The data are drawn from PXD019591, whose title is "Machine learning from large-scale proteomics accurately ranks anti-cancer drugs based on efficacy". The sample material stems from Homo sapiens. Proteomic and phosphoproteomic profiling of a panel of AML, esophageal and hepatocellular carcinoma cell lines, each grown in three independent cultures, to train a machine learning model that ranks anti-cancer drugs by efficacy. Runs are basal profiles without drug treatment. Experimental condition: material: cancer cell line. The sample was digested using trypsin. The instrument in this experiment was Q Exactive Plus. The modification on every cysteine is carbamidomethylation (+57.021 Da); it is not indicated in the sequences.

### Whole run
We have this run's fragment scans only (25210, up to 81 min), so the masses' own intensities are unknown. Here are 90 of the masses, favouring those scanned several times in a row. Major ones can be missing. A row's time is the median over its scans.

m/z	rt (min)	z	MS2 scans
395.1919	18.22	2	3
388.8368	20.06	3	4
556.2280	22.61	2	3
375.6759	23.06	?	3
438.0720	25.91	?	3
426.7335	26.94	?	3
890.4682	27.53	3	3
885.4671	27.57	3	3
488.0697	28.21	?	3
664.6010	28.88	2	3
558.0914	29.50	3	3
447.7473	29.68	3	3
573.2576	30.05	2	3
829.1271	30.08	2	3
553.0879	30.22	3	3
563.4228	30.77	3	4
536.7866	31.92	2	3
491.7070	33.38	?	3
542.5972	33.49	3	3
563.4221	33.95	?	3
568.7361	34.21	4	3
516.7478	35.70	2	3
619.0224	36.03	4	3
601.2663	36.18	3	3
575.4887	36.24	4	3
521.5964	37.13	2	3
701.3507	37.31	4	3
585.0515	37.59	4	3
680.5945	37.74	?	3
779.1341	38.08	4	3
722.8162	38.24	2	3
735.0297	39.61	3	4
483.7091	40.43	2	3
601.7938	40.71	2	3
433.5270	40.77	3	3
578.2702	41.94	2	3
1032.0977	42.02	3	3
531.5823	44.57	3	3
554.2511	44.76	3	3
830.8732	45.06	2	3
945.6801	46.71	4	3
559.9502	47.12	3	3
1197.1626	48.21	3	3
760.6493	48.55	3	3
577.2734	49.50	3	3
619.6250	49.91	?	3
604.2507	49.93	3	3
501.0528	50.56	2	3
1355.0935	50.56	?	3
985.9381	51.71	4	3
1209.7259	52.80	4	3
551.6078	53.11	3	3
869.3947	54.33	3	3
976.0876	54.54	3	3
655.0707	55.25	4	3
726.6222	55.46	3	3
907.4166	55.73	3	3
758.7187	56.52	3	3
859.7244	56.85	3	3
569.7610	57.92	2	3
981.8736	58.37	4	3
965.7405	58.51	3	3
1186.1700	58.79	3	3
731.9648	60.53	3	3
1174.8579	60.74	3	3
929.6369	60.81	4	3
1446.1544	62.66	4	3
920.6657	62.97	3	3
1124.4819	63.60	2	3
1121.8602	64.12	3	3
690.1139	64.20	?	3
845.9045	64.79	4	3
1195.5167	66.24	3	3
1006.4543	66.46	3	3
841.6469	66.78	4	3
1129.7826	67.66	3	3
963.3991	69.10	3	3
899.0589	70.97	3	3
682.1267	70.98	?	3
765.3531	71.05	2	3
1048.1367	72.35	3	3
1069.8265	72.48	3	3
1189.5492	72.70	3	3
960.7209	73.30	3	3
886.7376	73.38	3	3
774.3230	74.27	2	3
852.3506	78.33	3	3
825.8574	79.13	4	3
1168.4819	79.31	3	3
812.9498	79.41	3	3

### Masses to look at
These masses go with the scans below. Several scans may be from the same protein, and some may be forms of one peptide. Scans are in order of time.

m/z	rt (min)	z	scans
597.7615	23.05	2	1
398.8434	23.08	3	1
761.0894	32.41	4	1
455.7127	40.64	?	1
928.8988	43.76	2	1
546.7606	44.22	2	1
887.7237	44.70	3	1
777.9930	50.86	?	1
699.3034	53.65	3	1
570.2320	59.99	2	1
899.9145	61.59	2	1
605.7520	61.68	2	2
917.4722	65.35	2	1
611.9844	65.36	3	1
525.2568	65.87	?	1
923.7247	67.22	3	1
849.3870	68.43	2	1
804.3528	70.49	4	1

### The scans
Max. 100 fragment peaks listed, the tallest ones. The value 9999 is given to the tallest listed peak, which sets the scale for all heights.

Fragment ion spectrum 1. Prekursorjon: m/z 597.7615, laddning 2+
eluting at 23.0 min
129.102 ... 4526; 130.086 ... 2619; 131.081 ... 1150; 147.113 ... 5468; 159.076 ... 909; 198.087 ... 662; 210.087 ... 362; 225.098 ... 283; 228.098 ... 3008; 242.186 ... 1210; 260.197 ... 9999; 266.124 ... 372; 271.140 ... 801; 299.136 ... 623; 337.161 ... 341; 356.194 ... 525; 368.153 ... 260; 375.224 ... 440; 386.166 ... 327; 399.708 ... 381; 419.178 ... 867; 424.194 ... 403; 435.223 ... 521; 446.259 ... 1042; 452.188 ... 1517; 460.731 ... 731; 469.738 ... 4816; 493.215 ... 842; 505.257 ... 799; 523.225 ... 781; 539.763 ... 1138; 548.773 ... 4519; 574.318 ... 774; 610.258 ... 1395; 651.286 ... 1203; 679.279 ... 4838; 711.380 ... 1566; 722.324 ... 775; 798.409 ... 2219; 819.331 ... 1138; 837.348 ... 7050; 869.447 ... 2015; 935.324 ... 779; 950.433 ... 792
Fragment annotation:
147.113,y1
260.197,y2
375.224,y3
446.259,y4
574.318,y5
711.380,y6
356.194,y6++
798.409,y7
399.708,y7++
869.447,y8
435.223,y8++
159.076,b2
935.324,b9
129.102,y1-H2O
130.086,y1-NH3
242.186,y2-H2O
469.738,y9-H3PO4++
505.257,y10-H3PO4++
228.098,b3-H3PO4
299.136,b4-H3PO4
386.166,b5-H3PO4
523.225,b6-H3PO4
651.286,b7-H3PO4
722.324,b8-H3PO4
837.348,b9-H3PO4
419.178,b9-H3PO4++
950.433,b10-H3PO4
131.081,a2
548.773,prec-H3PO4++
225.098,internal SH
266.124,internal HQ
337.161,internal HQA
424.194,internal ASHQ
452.188,internal HQAD
Sequence: SAS[Phospho]ASHQADIK
Match confidence: confident, 99%
Could also be: none in contention

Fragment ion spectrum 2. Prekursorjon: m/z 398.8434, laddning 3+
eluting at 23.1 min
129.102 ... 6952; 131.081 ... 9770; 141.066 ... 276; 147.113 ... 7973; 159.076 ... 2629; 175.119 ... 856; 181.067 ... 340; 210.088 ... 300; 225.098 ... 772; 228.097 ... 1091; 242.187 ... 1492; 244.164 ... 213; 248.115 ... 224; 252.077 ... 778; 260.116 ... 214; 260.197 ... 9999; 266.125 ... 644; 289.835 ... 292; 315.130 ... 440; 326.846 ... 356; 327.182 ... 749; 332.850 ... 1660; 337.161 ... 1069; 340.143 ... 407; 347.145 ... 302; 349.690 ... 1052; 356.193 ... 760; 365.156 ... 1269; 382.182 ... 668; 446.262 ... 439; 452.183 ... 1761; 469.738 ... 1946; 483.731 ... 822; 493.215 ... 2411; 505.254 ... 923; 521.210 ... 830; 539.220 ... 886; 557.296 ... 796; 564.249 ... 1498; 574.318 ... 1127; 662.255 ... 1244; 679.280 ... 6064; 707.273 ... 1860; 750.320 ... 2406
Same neutral mass as scan 1, at another charge and at about the same time. Shared peaks include that scan's b2, y1, y2, y4, y5 and y6++.
Fragment annotation:
147.113,y1
260.197,y2
446.262,y4
574.318,y5
356.193,y6++
159.076,b2
129.102,y1-H2O
242.187,y2-H2O
557.296,y5-NH3
469.738,y9-H3PO4++
505.254,y10-H3PO4++
141.066,b2-H2O
228.097,b3-H3PO4
131.081,a2
225.098,internal SH
266.125,internal HQ
315.130,internal QAD
337.161,internal HQA
Sequence: SAS[Phospho]ASHQADIK
Match confidence: leaning, 65%
Could also be: SASAS[Phospho]HQADIK [doubtful, 30%]

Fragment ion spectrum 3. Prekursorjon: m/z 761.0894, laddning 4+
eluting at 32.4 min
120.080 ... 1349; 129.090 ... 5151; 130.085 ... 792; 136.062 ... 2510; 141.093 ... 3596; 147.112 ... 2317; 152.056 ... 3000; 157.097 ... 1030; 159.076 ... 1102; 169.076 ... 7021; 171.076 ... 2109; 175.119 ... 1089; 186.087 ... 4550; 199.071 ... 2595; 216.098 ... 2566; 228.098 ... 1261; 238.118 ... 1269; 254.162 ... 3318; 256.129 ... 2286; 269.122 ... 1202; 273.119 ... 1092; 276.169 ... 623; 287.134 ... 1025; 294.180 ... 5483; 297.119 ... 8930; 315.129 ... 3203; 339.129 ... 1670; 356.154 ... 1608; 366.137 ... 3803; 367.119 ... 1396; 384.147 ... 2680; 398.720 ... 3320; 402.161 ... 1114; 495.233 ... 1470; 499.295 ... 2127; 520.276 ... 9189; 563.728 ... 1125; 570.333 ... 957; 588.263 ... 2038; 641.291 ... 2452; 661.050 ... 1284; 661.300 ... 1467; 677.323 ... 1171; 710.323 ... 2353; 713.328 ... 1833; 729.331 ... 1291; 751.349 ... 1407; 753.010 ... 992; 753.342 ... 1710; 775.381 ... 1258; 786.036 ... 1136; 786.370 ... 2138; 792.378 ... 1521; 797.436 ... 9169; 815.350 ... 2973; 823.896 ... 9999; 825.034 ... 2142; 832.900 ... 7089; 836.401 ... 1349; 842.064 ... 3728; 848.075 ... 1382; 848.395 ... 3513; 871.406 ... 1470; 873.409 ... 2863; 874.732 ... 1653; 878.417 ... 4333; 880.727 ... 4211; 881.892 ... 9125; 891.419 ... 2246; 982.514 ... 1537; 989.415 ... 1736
Fragment annotation:
147.112,y1
294.180,y2
520.276,y4
563.728,y9++
881.892,y16++
588.263,y16+++
710.323,y19+++
729.331,y20+++
753.010,y21+++
848.395,y24+++
880.727,y25+++
315.129,b3
402.161,b4
130.085,y1-NH3
276.169,y2-H2O
891.419,y8-H3PO4
832.900,y16-H3PO4++
297.119,b3-H2O
384.147,b4-H2O
159.076,a2
287.134,a3
238.118,internal SPA-H2O
256.129,internal SPA
273.119,internal GQS
120.080,immonium F
753.342,y21+++ isotope
Sequence: EGQSPASQAGTQHPPAQATAHSQSS[Phospho]PEFK
Match confidence: tentative, 55%
Could also be: EGQSPASQAGTQHPPAQATAHSQS[Phospho]SPEFK [doubtful, 20%]; EGQSPASQAGTQHPPAQATAHS[Phospho]QSSPEFK [doubtful, 15%]

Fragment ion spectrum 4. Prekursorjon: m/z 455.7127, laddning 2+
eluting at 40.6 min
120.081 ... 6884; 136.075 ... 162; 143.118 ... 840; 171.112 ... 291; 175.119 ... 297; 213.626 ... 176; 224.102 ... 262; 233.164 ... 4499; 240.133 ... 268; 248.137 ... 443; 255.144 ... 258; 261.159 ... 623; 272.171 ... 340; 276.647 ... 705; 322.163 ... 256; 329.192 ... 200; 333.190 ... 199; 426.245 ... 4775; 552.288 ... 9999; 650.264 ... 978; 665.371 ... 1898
Fragment annotation:
175.119,y1
272.171,y2
329.192,y3
426.245,y4
213.626,y4++
255.144,y2-NH3
136.075,immonium Y
Sequence: AGLY[Phospho]PGPR
Match confidence: fairly confident, 85%
Could also be: none in contention

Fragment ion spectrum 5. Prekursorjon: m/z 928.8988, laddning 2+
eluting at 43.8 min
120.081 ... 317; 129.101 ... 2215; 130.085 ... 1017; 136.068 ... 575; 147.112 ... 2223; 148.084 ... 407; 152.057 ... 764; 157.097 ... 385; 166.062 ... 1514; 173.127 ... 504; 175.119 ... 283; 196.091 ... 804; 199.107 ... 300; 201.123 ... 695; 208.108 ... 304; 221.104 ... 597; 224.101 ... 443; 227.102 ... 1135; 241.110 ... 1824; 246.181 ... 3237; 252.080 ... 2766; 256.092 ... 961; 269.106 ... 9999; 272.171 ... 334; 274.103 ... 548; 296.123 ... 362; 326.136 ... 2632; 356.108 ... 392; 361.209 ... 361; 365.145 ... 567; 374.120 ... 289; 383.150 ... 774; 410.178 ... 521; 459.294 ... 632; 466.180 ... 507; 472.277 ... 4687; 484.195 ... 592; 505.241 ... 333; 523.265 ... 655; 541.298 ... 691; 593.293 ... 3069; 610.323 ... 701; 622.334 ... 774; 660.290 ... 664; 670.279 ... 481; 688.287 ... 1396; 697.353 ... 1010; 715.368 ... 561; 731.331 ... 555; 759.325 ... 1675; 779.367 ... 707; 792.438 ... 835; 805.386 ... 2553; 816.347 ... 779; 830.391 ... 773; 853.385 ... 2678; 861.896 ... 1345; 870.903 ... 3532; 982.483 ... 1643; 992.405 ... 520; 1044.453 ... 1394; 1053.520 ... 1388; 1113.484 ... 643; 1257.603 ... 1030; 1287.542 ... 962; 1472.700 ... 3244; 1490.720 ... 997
Fragment annotation:
147.112,y1
246.181,y2
472.277,y4
269.106,b2
383.150,b4
484.195,b5
688.287,b7
759.325,b8
816.347,b9
1044.453,b11
129.101,y1-H2O
130.085,y1-NH3
541.298,y5-H3PO4
715.368,y7-H3PO4
830.391,y8-H3PO4
1490.720,y16-H3PO4
466.180,b5-H2O
670.279,b7-H2O
1113.484,b12-H2O
1287.542,b14-H3PO4
241.110,a2
660.290,a7
731.331,a8
199.107,internal PE-CO
227.102,internal PE
120.081,immonium F
Sequence: MHGGTGFAGIDSSS[Phospho]PEVK
Match confidence: fairly confident, 85%
Could also be: MHGGTGFAGIDS[Phospho]SSPEVK [doubtful, 5%]

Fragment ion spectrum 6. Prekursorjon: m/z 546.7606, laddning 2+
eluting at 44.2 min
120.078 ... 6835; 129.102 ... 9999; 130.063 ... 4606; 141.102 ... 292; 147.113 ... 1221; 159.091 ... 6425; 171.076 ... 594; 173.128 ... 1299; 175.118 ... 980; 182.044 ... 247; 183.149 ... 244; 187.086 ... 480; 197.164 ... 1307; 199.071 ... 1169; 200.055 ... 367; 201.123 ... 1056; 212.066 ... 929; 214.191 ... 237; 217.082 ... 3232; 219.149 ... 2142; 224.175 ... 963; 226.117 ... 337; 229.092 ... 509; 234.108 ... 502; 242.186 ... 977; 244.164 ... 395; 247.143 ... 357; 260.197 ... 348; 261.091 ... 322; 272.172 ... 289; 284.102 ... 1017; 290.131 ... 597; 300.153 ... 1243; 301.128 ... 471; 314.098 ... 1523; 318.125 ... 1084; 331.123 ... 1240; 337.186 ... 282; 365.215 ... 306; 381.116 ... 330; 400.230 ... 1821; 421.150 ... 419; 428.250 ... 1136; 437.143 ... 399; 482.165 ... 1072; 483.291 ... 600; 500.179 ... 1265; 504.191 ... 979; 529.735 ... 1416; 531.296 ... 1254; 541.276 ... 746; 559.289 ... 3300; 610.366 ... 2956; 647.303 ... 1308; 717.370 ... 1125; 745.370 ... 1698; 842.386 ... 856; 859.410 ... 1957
Fragment annotation: no ion series assigned
Sequence: unassigned

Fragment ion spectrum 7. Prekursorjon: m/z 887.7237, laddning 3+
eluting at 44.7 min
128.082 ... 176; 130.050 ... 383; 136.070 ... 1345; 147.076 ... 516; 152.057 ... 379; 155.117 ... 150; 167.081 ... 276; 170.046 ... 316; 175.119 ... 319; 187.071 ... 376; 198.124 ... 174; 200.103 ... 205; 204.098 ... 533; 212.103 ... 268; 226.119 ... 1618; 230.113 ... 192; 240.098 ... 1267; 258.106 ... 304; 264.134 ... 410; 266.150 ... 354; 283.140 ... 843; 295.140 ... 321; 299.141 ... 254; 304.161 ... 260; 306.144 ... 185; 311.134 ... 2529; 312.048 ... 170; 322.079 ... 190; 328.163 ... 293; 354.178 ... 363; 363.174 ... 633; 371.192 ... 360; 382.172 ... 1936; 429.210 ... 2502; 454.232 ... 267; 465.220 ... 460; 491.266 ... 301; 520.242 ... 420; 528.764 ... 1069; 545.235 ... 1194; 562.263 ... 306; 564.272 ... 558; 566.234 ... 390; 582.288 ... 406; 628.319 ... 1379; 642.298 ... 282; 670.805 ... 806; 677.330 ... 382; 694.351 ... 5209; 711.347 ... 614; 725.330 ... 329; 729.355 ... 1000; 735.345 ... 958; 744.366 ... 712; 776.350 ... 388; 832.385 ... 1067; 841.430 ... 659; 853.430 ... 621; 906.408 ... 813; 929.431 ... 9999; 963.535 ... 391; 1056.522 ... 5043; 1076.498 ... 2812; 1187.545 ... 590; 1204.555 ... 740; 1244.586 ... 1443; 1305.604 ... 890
Fragment annotation:
147.076,y1
204.098,y2
429.210,y4
694.351,y7
1056.522,y10
528.764,y10++
1244.586,y12
735.345,y14++
328.163,b3
562.263,b5
725.330,b6
130.050,y1-NH3
187.071,y2-NH3
677.330,y7-NH3
240.098,b2-NH3
311.134,b3-NH3
382.172,b4-NH3
545.235,b5-NH3
906.408,b8-H2O
198.124,internal PQ-CO
200.103,internal QA
212.103,internal QT-H2O
226.119,internal PQ
230.113,internal QT
266.150,internal PPA
283.140,internal PQG
306.144,internal AAY
354.178,internal APQG
628.319,internal PQHPPA
Sequence: QQAAYYAQTS[Phospho]PQGMPQHPPAPQGQ
Match confidence: leaning, 75%
Could also be: QQAAYYAQT[Phospho]SPQGMPQHPPAPQGQ [doubtful, 10%]

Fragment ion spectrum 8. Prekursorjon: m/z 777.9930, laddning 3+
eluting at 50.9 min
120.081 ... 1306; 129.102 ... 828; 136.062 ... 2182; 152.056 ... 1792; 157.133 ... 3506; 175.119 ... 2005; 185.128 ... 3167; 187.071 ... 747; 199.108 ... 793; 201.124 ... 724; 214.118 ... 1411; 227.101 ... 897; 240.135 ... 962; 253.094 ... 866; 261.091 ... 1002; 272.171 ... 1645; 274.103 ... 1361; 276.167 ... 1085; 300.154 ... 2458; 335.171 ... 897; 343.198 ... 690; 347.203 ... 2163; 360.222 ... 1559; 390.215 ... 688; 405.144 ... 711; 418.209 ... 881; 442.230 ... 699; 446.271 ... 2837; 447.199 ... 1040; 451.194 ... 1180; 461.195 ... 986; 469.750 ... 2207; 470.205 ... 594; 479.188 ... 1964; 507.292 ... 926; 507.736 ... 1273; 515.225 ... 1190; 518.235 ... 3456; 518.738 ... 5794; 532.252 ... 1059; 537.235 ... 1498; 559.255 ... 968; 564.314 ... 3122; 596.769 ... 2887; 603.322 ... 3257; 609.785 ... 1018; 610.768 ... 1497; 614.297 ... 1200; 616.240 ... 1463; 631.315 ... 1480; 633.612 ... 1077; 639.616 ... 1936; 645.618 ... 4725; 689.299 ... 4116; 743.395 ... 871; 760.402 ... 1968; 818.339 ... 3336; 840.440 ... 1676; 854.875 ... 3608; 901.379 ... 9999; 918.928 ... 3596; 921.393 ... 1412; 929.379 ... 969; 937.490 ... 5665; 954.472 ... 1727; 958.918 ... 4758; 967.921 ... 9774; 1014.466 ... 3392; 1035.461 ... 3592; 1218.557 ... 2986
Fragment annotation:
175.119,y1
276.167,y2
347.203,y3
446.271,y4
689.299,y5
818.339,y6
185.128,b2
300.154,b3
537.235,b10++
610.768,b11++
901.379,y7-H3PO4
451.194,y7-H3PO4++
1014.466,y8-H3PO4
507.736,y8-H3PO4++
1218.557,y10-H3PO4
609.785,y10-H3PO4++
854.875,y14-H3PO4++
967.921,y16-H3PO4++
157.133,a2
187.071,internal AD
199.108,internal PE-CO
227.101,internal PE
253.094,internal HD
479.188,internal DPEH
120.081,immonium F
Sequence: IADPEHDHTGFLT[Phospho]EY[Phospho]VATR
Match confidence: confident, 99%
Could also be: none in contention

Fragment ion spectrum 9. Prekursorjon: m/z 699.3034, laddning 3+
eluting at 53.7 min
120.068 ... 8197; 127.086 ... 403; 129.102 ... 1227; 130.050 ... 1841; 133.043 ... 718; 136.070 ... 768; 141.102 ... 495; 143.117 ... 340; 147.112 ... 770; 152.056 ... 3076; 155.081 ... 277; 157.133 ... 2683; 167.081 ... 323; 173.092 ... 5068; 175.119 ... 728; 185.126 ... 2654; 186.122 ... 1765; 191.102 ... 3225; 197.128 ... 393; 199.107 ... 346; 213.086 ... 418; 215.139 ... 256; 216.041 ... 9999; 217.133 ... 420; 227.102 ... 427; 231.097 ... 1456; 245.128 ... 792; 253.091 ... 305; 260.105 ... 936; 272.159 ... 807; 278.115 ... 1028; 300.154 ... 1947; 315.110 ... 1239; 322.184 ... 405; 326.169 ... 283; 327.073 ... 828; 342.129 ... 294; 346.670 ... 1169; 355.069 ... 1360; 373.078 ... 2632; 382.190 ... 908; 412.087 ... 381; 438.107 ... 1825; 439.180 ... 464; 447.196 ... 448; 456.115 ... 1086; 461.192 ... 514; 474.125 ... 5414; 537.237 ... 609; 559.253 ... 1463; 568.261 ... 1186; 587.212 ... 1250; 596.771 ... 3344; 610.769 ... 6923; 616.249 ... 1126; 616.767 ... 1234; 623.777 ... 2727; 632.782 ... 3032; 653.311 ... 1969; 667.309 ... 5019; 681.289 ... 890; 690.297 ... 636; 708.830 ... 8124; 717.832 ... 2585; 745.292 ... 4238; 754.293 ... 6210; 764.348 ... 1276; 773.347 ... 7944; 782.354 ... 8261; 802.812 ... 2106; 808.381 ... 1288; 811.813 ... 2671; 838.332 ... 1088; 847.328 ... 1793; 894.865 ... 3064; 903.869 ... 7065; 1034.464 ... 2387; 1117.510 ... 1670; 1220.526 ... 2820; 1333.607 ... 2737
Compared with scan 8, the neutral mass is about 236.07 Da lighter. The peaks in common include scan 8's b2, b3, b10++ and b11++.
Fragment annotation:
191.102,y2
185.126,b2
300.154,b3
537.237,b10++
1220.526,b11
610.769,b11++
1333.607,b12
667.309,b12++
717.832,b13++
782.354,b14++
903.869,b15++
173.092,y2-H2O
708.830,b13-H2O++
773.347,b14-H2O++
894.865,b15-H2O++
157.133,a2
272.159,a3
197.128,internal LT-H2O
199.107,internal PE-CO
213.086,internal DP
215.139,internal LT
227.102,internal PE
231.097,internal TE
253.091,internal HD
342.129,internal DPE
355.069,internal EY[Phospho]-H2O
373.078,internal EY[Phospho]
456.115,internal TEY[Phospho]-H2O
474.125,internal TEY[Phospho]
587.212,internal LTEY[Phospho]
616.249,internal PEHDH
216.041,immonium Y(ph)
Sequence: IADPEHDHTGFLTEY[Phospho]VAT
Match confidence: fairly confident, 85%
Could also be: IADPEHDHTGFLT[Phospho]EYVAT [doubtful, 10%]

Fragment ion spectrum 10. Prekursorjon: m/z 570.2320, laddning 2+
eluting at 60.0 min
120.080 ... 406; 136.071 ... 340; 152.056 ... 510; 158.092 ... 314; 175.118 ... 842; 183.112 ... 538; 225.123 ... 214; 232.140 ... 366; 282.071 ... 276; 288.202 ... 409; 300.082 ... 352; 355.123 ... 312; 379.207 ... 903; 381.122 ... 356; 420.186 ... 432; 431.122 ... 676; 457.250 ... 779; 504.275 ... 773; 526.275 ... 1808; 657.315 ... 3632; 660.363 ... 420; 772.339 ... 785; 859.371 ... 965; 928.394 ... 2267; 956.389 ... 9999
Fragment annotation:
175.118,y1
232.140,y2
379.207,y3
526.275,y4
657.315,y5
772.339,y6
859.371,y7
158.092,y1-NH3
928.394,y8-H3PO4
183.112,b2-H3PO4
120.080,immonium F
Sequence: IS[Phospho]SDMFFGR
Match confidence: confident, 99%
Could also be: none in contention

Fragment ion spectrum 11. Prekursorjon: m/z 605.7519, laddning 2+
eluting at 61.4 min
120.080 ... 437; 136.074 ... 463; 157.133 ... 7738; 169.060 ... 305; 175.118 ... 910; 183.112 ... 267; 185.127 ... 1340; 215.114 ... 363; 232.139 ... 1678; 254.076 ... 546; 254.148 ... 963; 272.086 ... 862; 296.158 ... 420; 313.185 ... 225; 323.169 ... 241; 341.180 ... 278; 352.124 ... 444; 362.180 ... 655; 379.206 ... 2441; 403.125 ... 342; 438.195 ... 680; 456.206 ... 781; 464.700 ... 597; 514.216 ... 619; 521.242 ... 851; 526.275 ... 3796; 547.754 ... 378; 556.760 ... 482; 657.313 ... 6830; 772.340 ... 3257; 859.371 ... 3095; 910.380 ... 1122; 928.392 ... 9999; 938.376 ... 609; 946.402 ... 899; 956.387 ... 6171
Against scan 10, this peptide measures about 71.04 Da heavier. Recurring here: scan 10's y1, y2, y3, y4, y5, y6 and y7.
Fragment annotation:
175.118,y1
232.139,y2
379.206,y3
526.275,y4
657.313,y5
772.340,y6
859.371,y7
185.127,b2
352.124,b3
215.114,y2-NH3
362.180,y3-NH3
928.392,y8-H3PO4
464.700,y8-H3PO4++
521.242,y9-H3PO4++
254.148,b3-H3PO4
341.180,b4-H3PO4
456.206,b5-H3PO4
157.133,a2
556.760,prec-H3PO4++
120.080,immonium F
Sequence: AIS[Phospho]SDMFFGR
Match confidence: confident, 99%
Could also be: none in contention

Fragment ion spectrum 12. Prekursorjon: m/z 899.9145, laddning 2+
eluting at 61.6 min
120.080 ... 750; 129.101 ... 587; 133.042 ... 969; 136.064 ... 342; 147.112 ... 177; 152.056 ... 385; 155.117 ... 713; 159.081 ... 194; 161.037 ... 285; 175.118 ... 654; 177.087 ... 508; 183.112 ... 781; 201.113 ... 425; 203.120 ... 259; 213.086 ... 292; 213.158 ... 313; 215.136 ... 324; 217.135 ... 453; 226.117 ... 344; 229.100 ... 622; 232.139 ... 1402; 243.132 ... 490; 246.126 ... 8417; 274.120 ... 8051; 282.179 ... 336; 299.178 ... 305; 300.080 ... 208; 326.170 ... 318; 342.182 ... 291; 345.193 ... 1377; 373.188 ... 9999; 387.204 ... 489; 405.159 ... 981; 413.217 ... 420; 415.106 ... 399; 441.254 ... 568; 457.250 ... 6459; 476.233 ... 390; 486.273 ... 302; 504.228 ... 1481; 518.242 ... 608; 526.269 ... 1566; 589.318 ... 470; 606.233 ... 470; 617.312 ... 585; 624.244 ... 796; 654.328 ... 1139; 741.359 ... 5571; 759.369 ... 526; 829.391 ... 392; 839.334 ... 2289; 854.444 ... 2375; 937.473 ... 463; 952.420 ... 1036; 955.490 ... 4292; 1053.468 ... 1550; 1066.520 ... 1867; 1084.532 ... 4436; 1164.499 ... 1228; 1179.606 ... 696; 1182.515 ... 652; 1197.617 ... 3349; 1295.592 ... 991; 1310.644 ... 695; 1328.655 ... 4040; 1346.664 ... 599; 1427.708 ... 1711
Fragment annotation:
175.118,y1
232.139,y2
457.250,y4
624.244,y5
839.334,y7
952.420,y8
1053.468,y9
1182.515,y10
1295.592,y11
274.120,b2
373.188,b3
504.228,b4
617.312,b5
526.269,y5-H3PO4
606.233,y5-H2O
654.328,y6-H3PO4
741.359,y7-H3PO4
854.444,y8-H3PO4
955.490,y9-H3PO4
1084.532,y10-H3PO4
1164.499,y10-H2O
1197.617,y11-H3PO4
1328.655,y12-H3PO4
829.391,b7-H2O
133.042,a1
246.126,a2
345.193,a3
476.233,a4
589.318,a5
213.158,internal LV
215.136,internal TL
226.117,internal PQ
243.132,internal LE
Sequence: CLVMLETLSQS[Phospho]PQGR
Match confidence: confident, 99%
Could also be: none in contention

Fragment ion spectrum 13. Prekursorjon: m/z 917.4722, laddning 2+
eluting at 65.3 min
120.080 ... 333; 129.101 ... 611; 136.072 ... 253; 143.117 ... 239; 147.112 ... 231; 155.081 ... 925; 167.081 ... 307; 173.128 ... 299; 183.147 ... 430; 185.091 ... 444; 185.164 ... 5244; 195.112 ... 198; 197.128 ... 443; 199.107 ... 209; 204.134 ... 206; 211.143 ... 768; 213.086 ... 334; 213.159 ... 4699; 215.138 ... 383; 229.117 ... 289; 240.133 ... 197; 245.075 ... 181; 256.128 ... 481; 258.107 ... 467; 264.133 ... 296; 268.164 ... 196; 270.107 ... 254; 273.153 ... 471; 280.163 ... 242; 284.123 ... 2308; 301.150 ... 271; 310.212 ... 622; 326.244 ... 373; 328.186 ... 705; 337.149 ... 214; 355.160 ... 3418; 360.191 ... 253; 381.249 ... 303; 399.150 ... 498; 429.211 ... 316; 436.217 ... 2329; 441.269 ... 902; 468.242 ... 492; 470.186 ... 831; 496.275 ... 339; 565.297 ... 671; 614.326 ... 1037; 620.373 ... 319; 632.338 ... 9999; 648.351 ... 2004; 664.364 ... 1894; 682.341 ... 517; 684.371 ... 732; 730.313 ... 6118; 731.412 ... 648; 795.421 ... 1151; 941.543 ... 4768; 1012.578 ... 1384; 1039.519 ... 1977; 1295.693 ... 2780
Fragment annotation:
147.112,y1
204.134,y2
730.313,y6
1039.519,y9
213.159,b2
326.244,b3
441.269,b4
795.421,b8
129.101,y1-H2O
273.153,y3-H3PO4
436.217,y4-H3PO4
632.338,y6-H3PO4
731.412,y7-H3PO4
941.543,y9-H3PO4
1012.578,y10-H3PO4
1295.693,y13-H3PO4
648.351,y13-H3PO4++
185.164,a2
155.081,internal PG
183.147,internal PL-CO
185.091,internal DP-CO
197.128,internal VP
211.143,internal PL
213.086,internal DP
229.117,internal LD
258.107,internal GEA
270.107,internal DPG
284.123,internal PGE
310.212,internal PLV
328.186,internal VLD
355.160,internal PGEA
360.191,internal PVY
381.249,internal APLV
399.150,internal DPGE
565.297,internal PGEAPL
Sequence: LVLDPGEAPLVPVYS[Phospho]GK
Match confidence: confident, 99%
Could also be: none in contention

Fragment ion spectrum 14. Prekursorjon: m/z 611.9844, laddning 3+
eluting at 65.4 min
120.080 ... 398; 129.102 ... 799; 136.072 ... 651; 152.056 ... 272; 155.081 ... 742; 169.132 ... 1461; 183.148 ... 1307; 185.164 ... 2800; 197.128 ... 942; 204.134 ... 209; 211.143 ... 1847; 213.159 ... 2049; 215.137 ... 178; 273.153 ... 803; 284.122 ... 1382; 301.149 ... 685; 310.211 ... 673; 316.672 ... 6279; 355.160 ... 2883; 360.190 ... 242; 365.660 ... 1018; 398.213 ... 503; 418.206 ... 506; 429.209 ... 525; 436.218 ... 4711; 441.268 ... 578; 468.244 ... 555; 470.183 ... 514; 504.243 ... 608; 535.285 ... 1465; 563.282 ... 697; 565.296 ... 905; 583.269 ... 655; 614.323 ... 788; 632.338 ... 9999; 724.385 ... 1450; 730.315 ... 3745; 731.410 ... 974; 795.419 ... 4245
The same neutral mass as scan 13, in a different charge state and at about the same time. Shared peaks include scan 13's b2, b4, b8, y2 and y6.
Fragment annotation:
204.134,y2
730.315,y6
365.660,y6++
213.159,b2
441.268,b4
724.385,b7
795.419,b8
129.102,y1-H2O
273.153,y3-H3PO4
436.218,y4-H3PO4
535.285,y5-H3PO4
632.338,y6-H3PO4
316.672,y6-H3PO4++
731.410,y7-H3PO4
185.164,a2
155.081,internal PG
169.132,internal VP-CO
183.148,internal PL-CO
197.128,internal VP
211.143,internal PL
284.122,internal PGE
310.211,internal PLV
355.160,internal PGEA
360.190,internal PVY
565.296,internal PGEAPL
Sequence: LVLDPGEAPLVPVYS[Phospho]GK
Match confidence: confident, 99%
Could also be: none in contention

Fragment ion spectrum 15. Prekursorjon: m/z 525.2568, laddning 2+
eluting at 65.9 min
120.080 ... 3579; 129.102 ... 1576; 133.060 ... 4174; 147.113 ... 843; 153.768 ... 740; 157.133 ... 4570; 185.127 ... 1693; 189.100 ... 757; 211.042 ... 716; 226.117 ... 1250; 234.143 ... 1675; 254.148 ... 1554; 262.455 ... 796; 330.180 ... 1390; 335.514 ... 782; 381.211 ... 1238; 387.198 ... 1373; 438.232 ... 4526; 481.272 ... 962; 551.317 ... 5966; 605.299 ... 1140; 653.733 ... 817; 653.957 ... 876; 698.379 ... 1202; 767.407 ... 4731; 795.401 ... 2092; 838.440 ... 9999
Fragment annotation:
147.113,y1
234.143,y2
381.211,y3
438.232,y4
551.317,y5
698.379,y6
185.127,b2
129.102,y1-H2O
767.407,y7-H3PO4
838.440,y8-H3PO4
254.148,b3-H3PO4
157.133,a2
120.080,immonium F
Sequence: LAS[Phospho]FLGFSK
Match confidence: confident, 99%
Could also be: none in contention

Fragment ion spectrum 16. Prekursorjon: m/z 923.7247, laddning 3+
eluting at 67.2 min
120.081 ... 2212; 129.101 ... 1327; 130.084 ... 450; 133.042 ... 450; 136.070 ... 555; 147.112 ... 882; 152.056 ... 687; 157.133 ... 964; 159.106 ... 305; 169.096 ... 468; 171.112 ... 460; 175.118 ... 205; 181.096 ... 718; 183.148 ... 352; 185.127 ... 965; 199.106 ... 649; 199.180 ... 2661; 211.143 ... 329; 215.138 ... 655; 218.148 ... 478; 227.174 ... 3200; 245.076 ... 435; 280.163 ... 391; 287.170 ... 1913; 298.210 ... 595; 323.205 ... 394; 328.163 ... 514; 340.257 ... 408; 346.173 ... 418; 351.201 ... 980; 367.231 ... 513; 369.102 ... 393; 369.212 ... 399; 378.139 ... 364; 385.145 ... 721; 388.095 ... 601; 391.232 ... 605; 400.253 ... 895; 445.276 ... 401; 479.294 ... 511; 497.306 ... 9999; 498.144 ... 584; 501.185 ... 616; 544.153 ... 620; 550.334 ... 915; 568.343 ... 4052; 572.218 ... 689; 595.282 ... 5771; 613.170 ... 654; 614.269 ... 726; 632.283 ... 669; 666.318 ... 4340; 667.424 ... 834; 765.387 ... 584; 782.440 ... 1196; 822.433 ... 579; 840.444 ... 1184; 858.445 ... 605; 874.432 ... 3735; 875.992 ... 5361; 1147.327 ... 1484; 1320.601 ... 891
Fragment annotation:
147.112,y1
218.148,y2
385.145,y3
595.282,y5
666.318,y6
765.387,y7
227.174,b2
340.257,b3
858.445,b9
129.101,y1-H2O
130.084,y1-NH3
287.170,y3-H3PO4
400.253,y4-H3PO4
497.306,y5-H3PO4
568.343,y6-H3PO4
782.440,y8-H3PO4
840.444,b9-H2O
199.180,a2
169.096,internal AP
171.112,internal VA
181.096,internal PT-H2O
183.148,internal PL-CO
199.106,internal PT
211.143,internal PL
215.138,internal LT
245.076,internal DE
328.163,internal PTF-H2O
346.173,internal PTF
378.139,internal PLS[Phospho]
120.081,immonium F
133.042,immonium C(cam)
Sequence: LILTDSGSAPTFCS[Phospho]DDEDVAPLS[Phospho]AK
Match confidence: leaning, 65%
Could also be: LILTDSGSAPT[Phospho]FCSDDEDVAPLS[Phospho]AK [doubtful, 15%]

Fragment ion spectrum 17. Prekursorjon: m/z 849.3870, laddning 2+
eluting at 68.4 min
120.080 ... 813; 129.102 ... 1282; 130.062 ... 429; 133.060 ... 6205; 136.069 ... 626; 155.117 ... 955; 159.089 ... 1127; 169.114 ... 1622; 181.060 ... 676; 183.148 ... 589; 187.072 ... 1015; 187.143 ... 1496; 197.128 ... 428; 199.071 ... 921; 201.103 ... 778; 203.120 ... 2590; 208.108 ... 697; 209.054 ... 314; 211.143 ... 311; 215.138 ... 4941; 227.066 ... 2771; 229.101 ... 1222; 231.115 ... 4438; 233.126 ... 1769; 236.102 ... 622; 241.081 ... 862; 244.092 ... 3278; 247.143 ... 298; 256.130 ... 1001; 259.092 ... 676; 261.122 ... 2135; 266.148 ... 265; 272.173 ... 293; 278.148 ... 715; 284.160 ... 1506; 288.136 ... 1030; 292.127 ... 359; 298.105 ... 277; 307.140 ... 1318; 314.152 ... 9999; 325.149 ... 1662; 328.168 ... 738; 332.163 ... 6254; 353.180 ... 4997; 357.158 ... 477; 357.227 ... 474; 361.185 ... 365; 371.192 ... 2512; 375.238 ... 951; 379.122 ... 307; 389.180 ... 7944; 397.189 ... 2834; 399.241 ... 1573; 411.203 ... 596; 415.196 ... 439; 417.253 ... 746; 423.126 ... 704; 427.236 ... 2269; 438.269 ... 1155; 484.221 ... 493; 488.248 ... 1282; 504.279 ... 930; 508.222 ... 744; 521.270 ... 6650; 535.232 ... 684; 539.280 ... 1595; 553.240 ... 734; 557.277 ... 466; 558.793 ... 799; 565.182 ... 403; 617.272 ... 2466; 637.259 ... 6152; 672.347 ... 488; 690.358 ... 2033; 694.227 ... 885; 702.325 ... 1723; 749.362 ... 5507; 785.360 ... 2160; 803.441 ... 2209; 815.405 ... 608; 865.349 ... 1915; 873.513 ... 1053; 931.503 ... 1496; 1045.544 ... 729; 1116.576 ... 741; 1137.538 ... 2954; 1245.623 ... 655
Fragment annotation:
215.138,y2
637.259,y6
865.349,y8
231.115,b2
332.163,b3
197.128,y2-H2O
284.160,y3-H3PO4
371.192,y4-H3PO4
539.280,y6-H3PO4
314.152,b3-H2O
427.236,b4-H2O
815.405,b7-H2O
203.120,a2
256.130,internal PAS
357.158,internal QPM
389.180,internal PYQ
397.189,internal PMPA
423.126,internal PASS[Phospho]
484.221,internal PMPAS
617.272,internal PYQPM
Sequence: VMTIPYQPMPASS[Phospho]PV
Match confidence: fairly confident, 85%
Could also be: none in contention

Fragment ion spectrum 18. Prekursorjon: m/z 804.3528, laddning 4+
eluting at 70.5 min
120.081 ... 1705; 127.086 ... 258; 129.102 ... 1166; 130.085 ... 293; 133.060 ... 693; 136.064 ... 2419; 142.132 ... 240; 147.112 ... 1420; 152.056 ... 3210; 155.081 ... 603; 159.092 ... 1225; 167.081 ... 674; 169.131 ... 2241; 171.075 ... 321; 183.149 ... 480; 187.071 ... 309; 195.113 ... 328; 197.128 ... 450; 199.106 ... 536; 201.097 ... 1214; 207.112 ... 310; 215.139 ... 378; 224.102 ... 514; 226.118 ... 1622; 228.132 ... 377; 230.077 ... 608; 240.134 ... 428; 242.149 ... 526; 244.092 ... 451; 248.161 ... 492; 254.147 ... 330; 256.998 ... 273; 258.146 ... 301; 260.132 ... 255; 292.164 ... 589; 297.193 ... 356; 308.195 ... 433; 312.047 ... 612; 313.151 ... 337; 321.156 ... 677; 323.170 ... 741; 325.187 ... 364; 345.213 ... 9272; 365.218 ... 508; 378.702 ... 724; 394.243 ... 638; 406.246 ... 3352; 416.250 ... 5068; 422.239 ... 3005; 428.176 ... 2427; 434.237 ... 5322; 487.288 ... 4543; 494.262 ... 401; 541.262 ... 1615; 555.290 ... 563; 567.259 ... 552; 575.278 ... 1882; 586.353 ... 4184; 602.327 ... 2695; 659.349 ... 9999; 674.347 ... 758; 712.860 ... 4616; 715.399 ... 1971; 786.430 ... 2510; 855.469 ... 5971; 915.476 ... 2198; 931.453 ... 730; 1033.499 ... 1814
Fragment annotation:
147.112,y1
248.161,y2
345.213,y3
416.250,y4
487.288,y5
586.353,y6
715.399,y7
786.430,y8
915.476,y9
129.102,y1-H2O
130.085,y1-NH3
224.102,b3-H3PO4
321.156,b4-H3PO4
434.237,b5-H3PO4
602.327,b7-H3PO4
659.349,b8-H3PO4
855.469,b10-H3PO4
127.086,internal GP-CO
155.081,internal GP
195.113,internal PP
197.128,internal PV
199.106,internal PT
215.139,internal IT
226.118,internal PAG
240.134,internal AAP
242.149,internal VAA
244.092,internal QD
254.147,internal GPV
308.195,internal PPL
313.151,internal PSQ
323.170,internal PAGP
325.187,internal AGPV
422.239,internal PAGPV
428.176,internal PSQD
541.262,internal PSQDI
Sequence: GS[Phospho]PPLPAGPVPSQDITLS[Phospho]S[Phospho]EEEAEVAAPTK
Match confidence: doubtful, 30%
Could also be: GS[Phospho]PPLPAGPVPS[Phospho]QDITLS[Phospho]SEEEAEVAAPTK [doubtful, 20%]; GS[Phospho]PPLPAGPVPSQDIT[Phospho]LSS[Phospho]EEEAEVAAPTK [doubtful, 15%]; GS[Phospho]PPLPAGPVPSQDIT[Phospho]LS[Phospho]SEEEAEVAAPTK [doubtful, 15%]

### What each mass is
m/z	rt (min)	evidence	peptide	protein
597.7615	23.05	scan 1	SAS[Phospho]ASHQADIK	LBR
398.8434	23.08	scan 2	SAS[Phospho]ASHQADIK (site uncertain)	LBR
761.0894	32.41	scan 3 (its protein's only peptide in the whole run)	EGQSPASQAGTQHPPAQATAHSQSS[Phospho]PEFK (site uncertain)	RIN3 (rests on one peptide)
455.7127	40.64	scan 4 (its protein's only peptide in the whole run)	AGLY[Phospho]PGPR	TBX21 (rests on one peptide)
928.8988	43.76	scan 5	MHGGTGFAGIDSSS[Phospho]PEVK (site uncertain)	PCBP1
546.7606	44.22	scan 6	unknown	-
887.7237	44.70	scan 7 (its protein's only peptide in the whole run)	QQAAYYAQTS[Phospho]PQGMPQHPPAPQGQ (site uncertain)	FUBP1 (rests on one peptide)
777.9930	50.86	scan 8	IADPEHDHTGFLT[Phospho]EY[Phospho]VATR	MAPK3
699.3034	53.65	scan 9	IADPEHDHTGFLTEY[Phospho]VAT (site uncertain)	MAPK3
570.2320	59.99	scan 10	IS[Phospho]SDMFFGR	ARFGAP2
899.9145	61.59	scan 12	CLVMLETLSQS[Phospho]PQGR	PCBP1
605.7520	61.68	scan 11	AIS[Phospho]SDMFFGR	ARFGAP2
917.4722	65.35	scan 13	LVLDPGEAPLVPVYS[Phospho]GK	NFATC2IP
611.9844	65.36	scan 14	LVLDPGEAPLVPVYS[Phospho]GK	NFATC2IP
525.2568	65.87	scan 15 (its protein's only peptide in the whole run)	LAS[Phospho]FLGFSK	PARP14 (rests on one peptide)
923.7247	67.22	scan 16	LILTDSGSAPTFCS[Phospho]DDEDVAPLS[Phospho]AK (uncertain)	FAM193A, if the peptide is right
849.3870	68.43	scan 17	VMTIPYQPMPASS[Phospho]PV	PCBP1
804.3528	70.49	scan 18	GS[Phospho]PPLPAGPVPSQDITLS[Phospho]S[Phospho]EEEAEVAAPTK (only a guess)	RABL6, if the peptide is right

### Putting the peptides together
- Scans 5, 12 and 17: 3 peptides of Poly(rC)-binding protein 1 (PCBP1, Q15365). These scans cover residues 163-192 and 251-268 of its 356 residues.
- Scans 8 and 9: 2 peptides of Mitogen-activated protein kinase 3 (MAPK3, P27361). These scans cover residues 190-208 of its 379 residues.
- Scans 10 and 11: 2 peptides of ADP-ribosylation factor GTPase-activating protein 2 (ARFGAP2, Q8N6H7). These scans cover residues 430-439 of its 521 residues.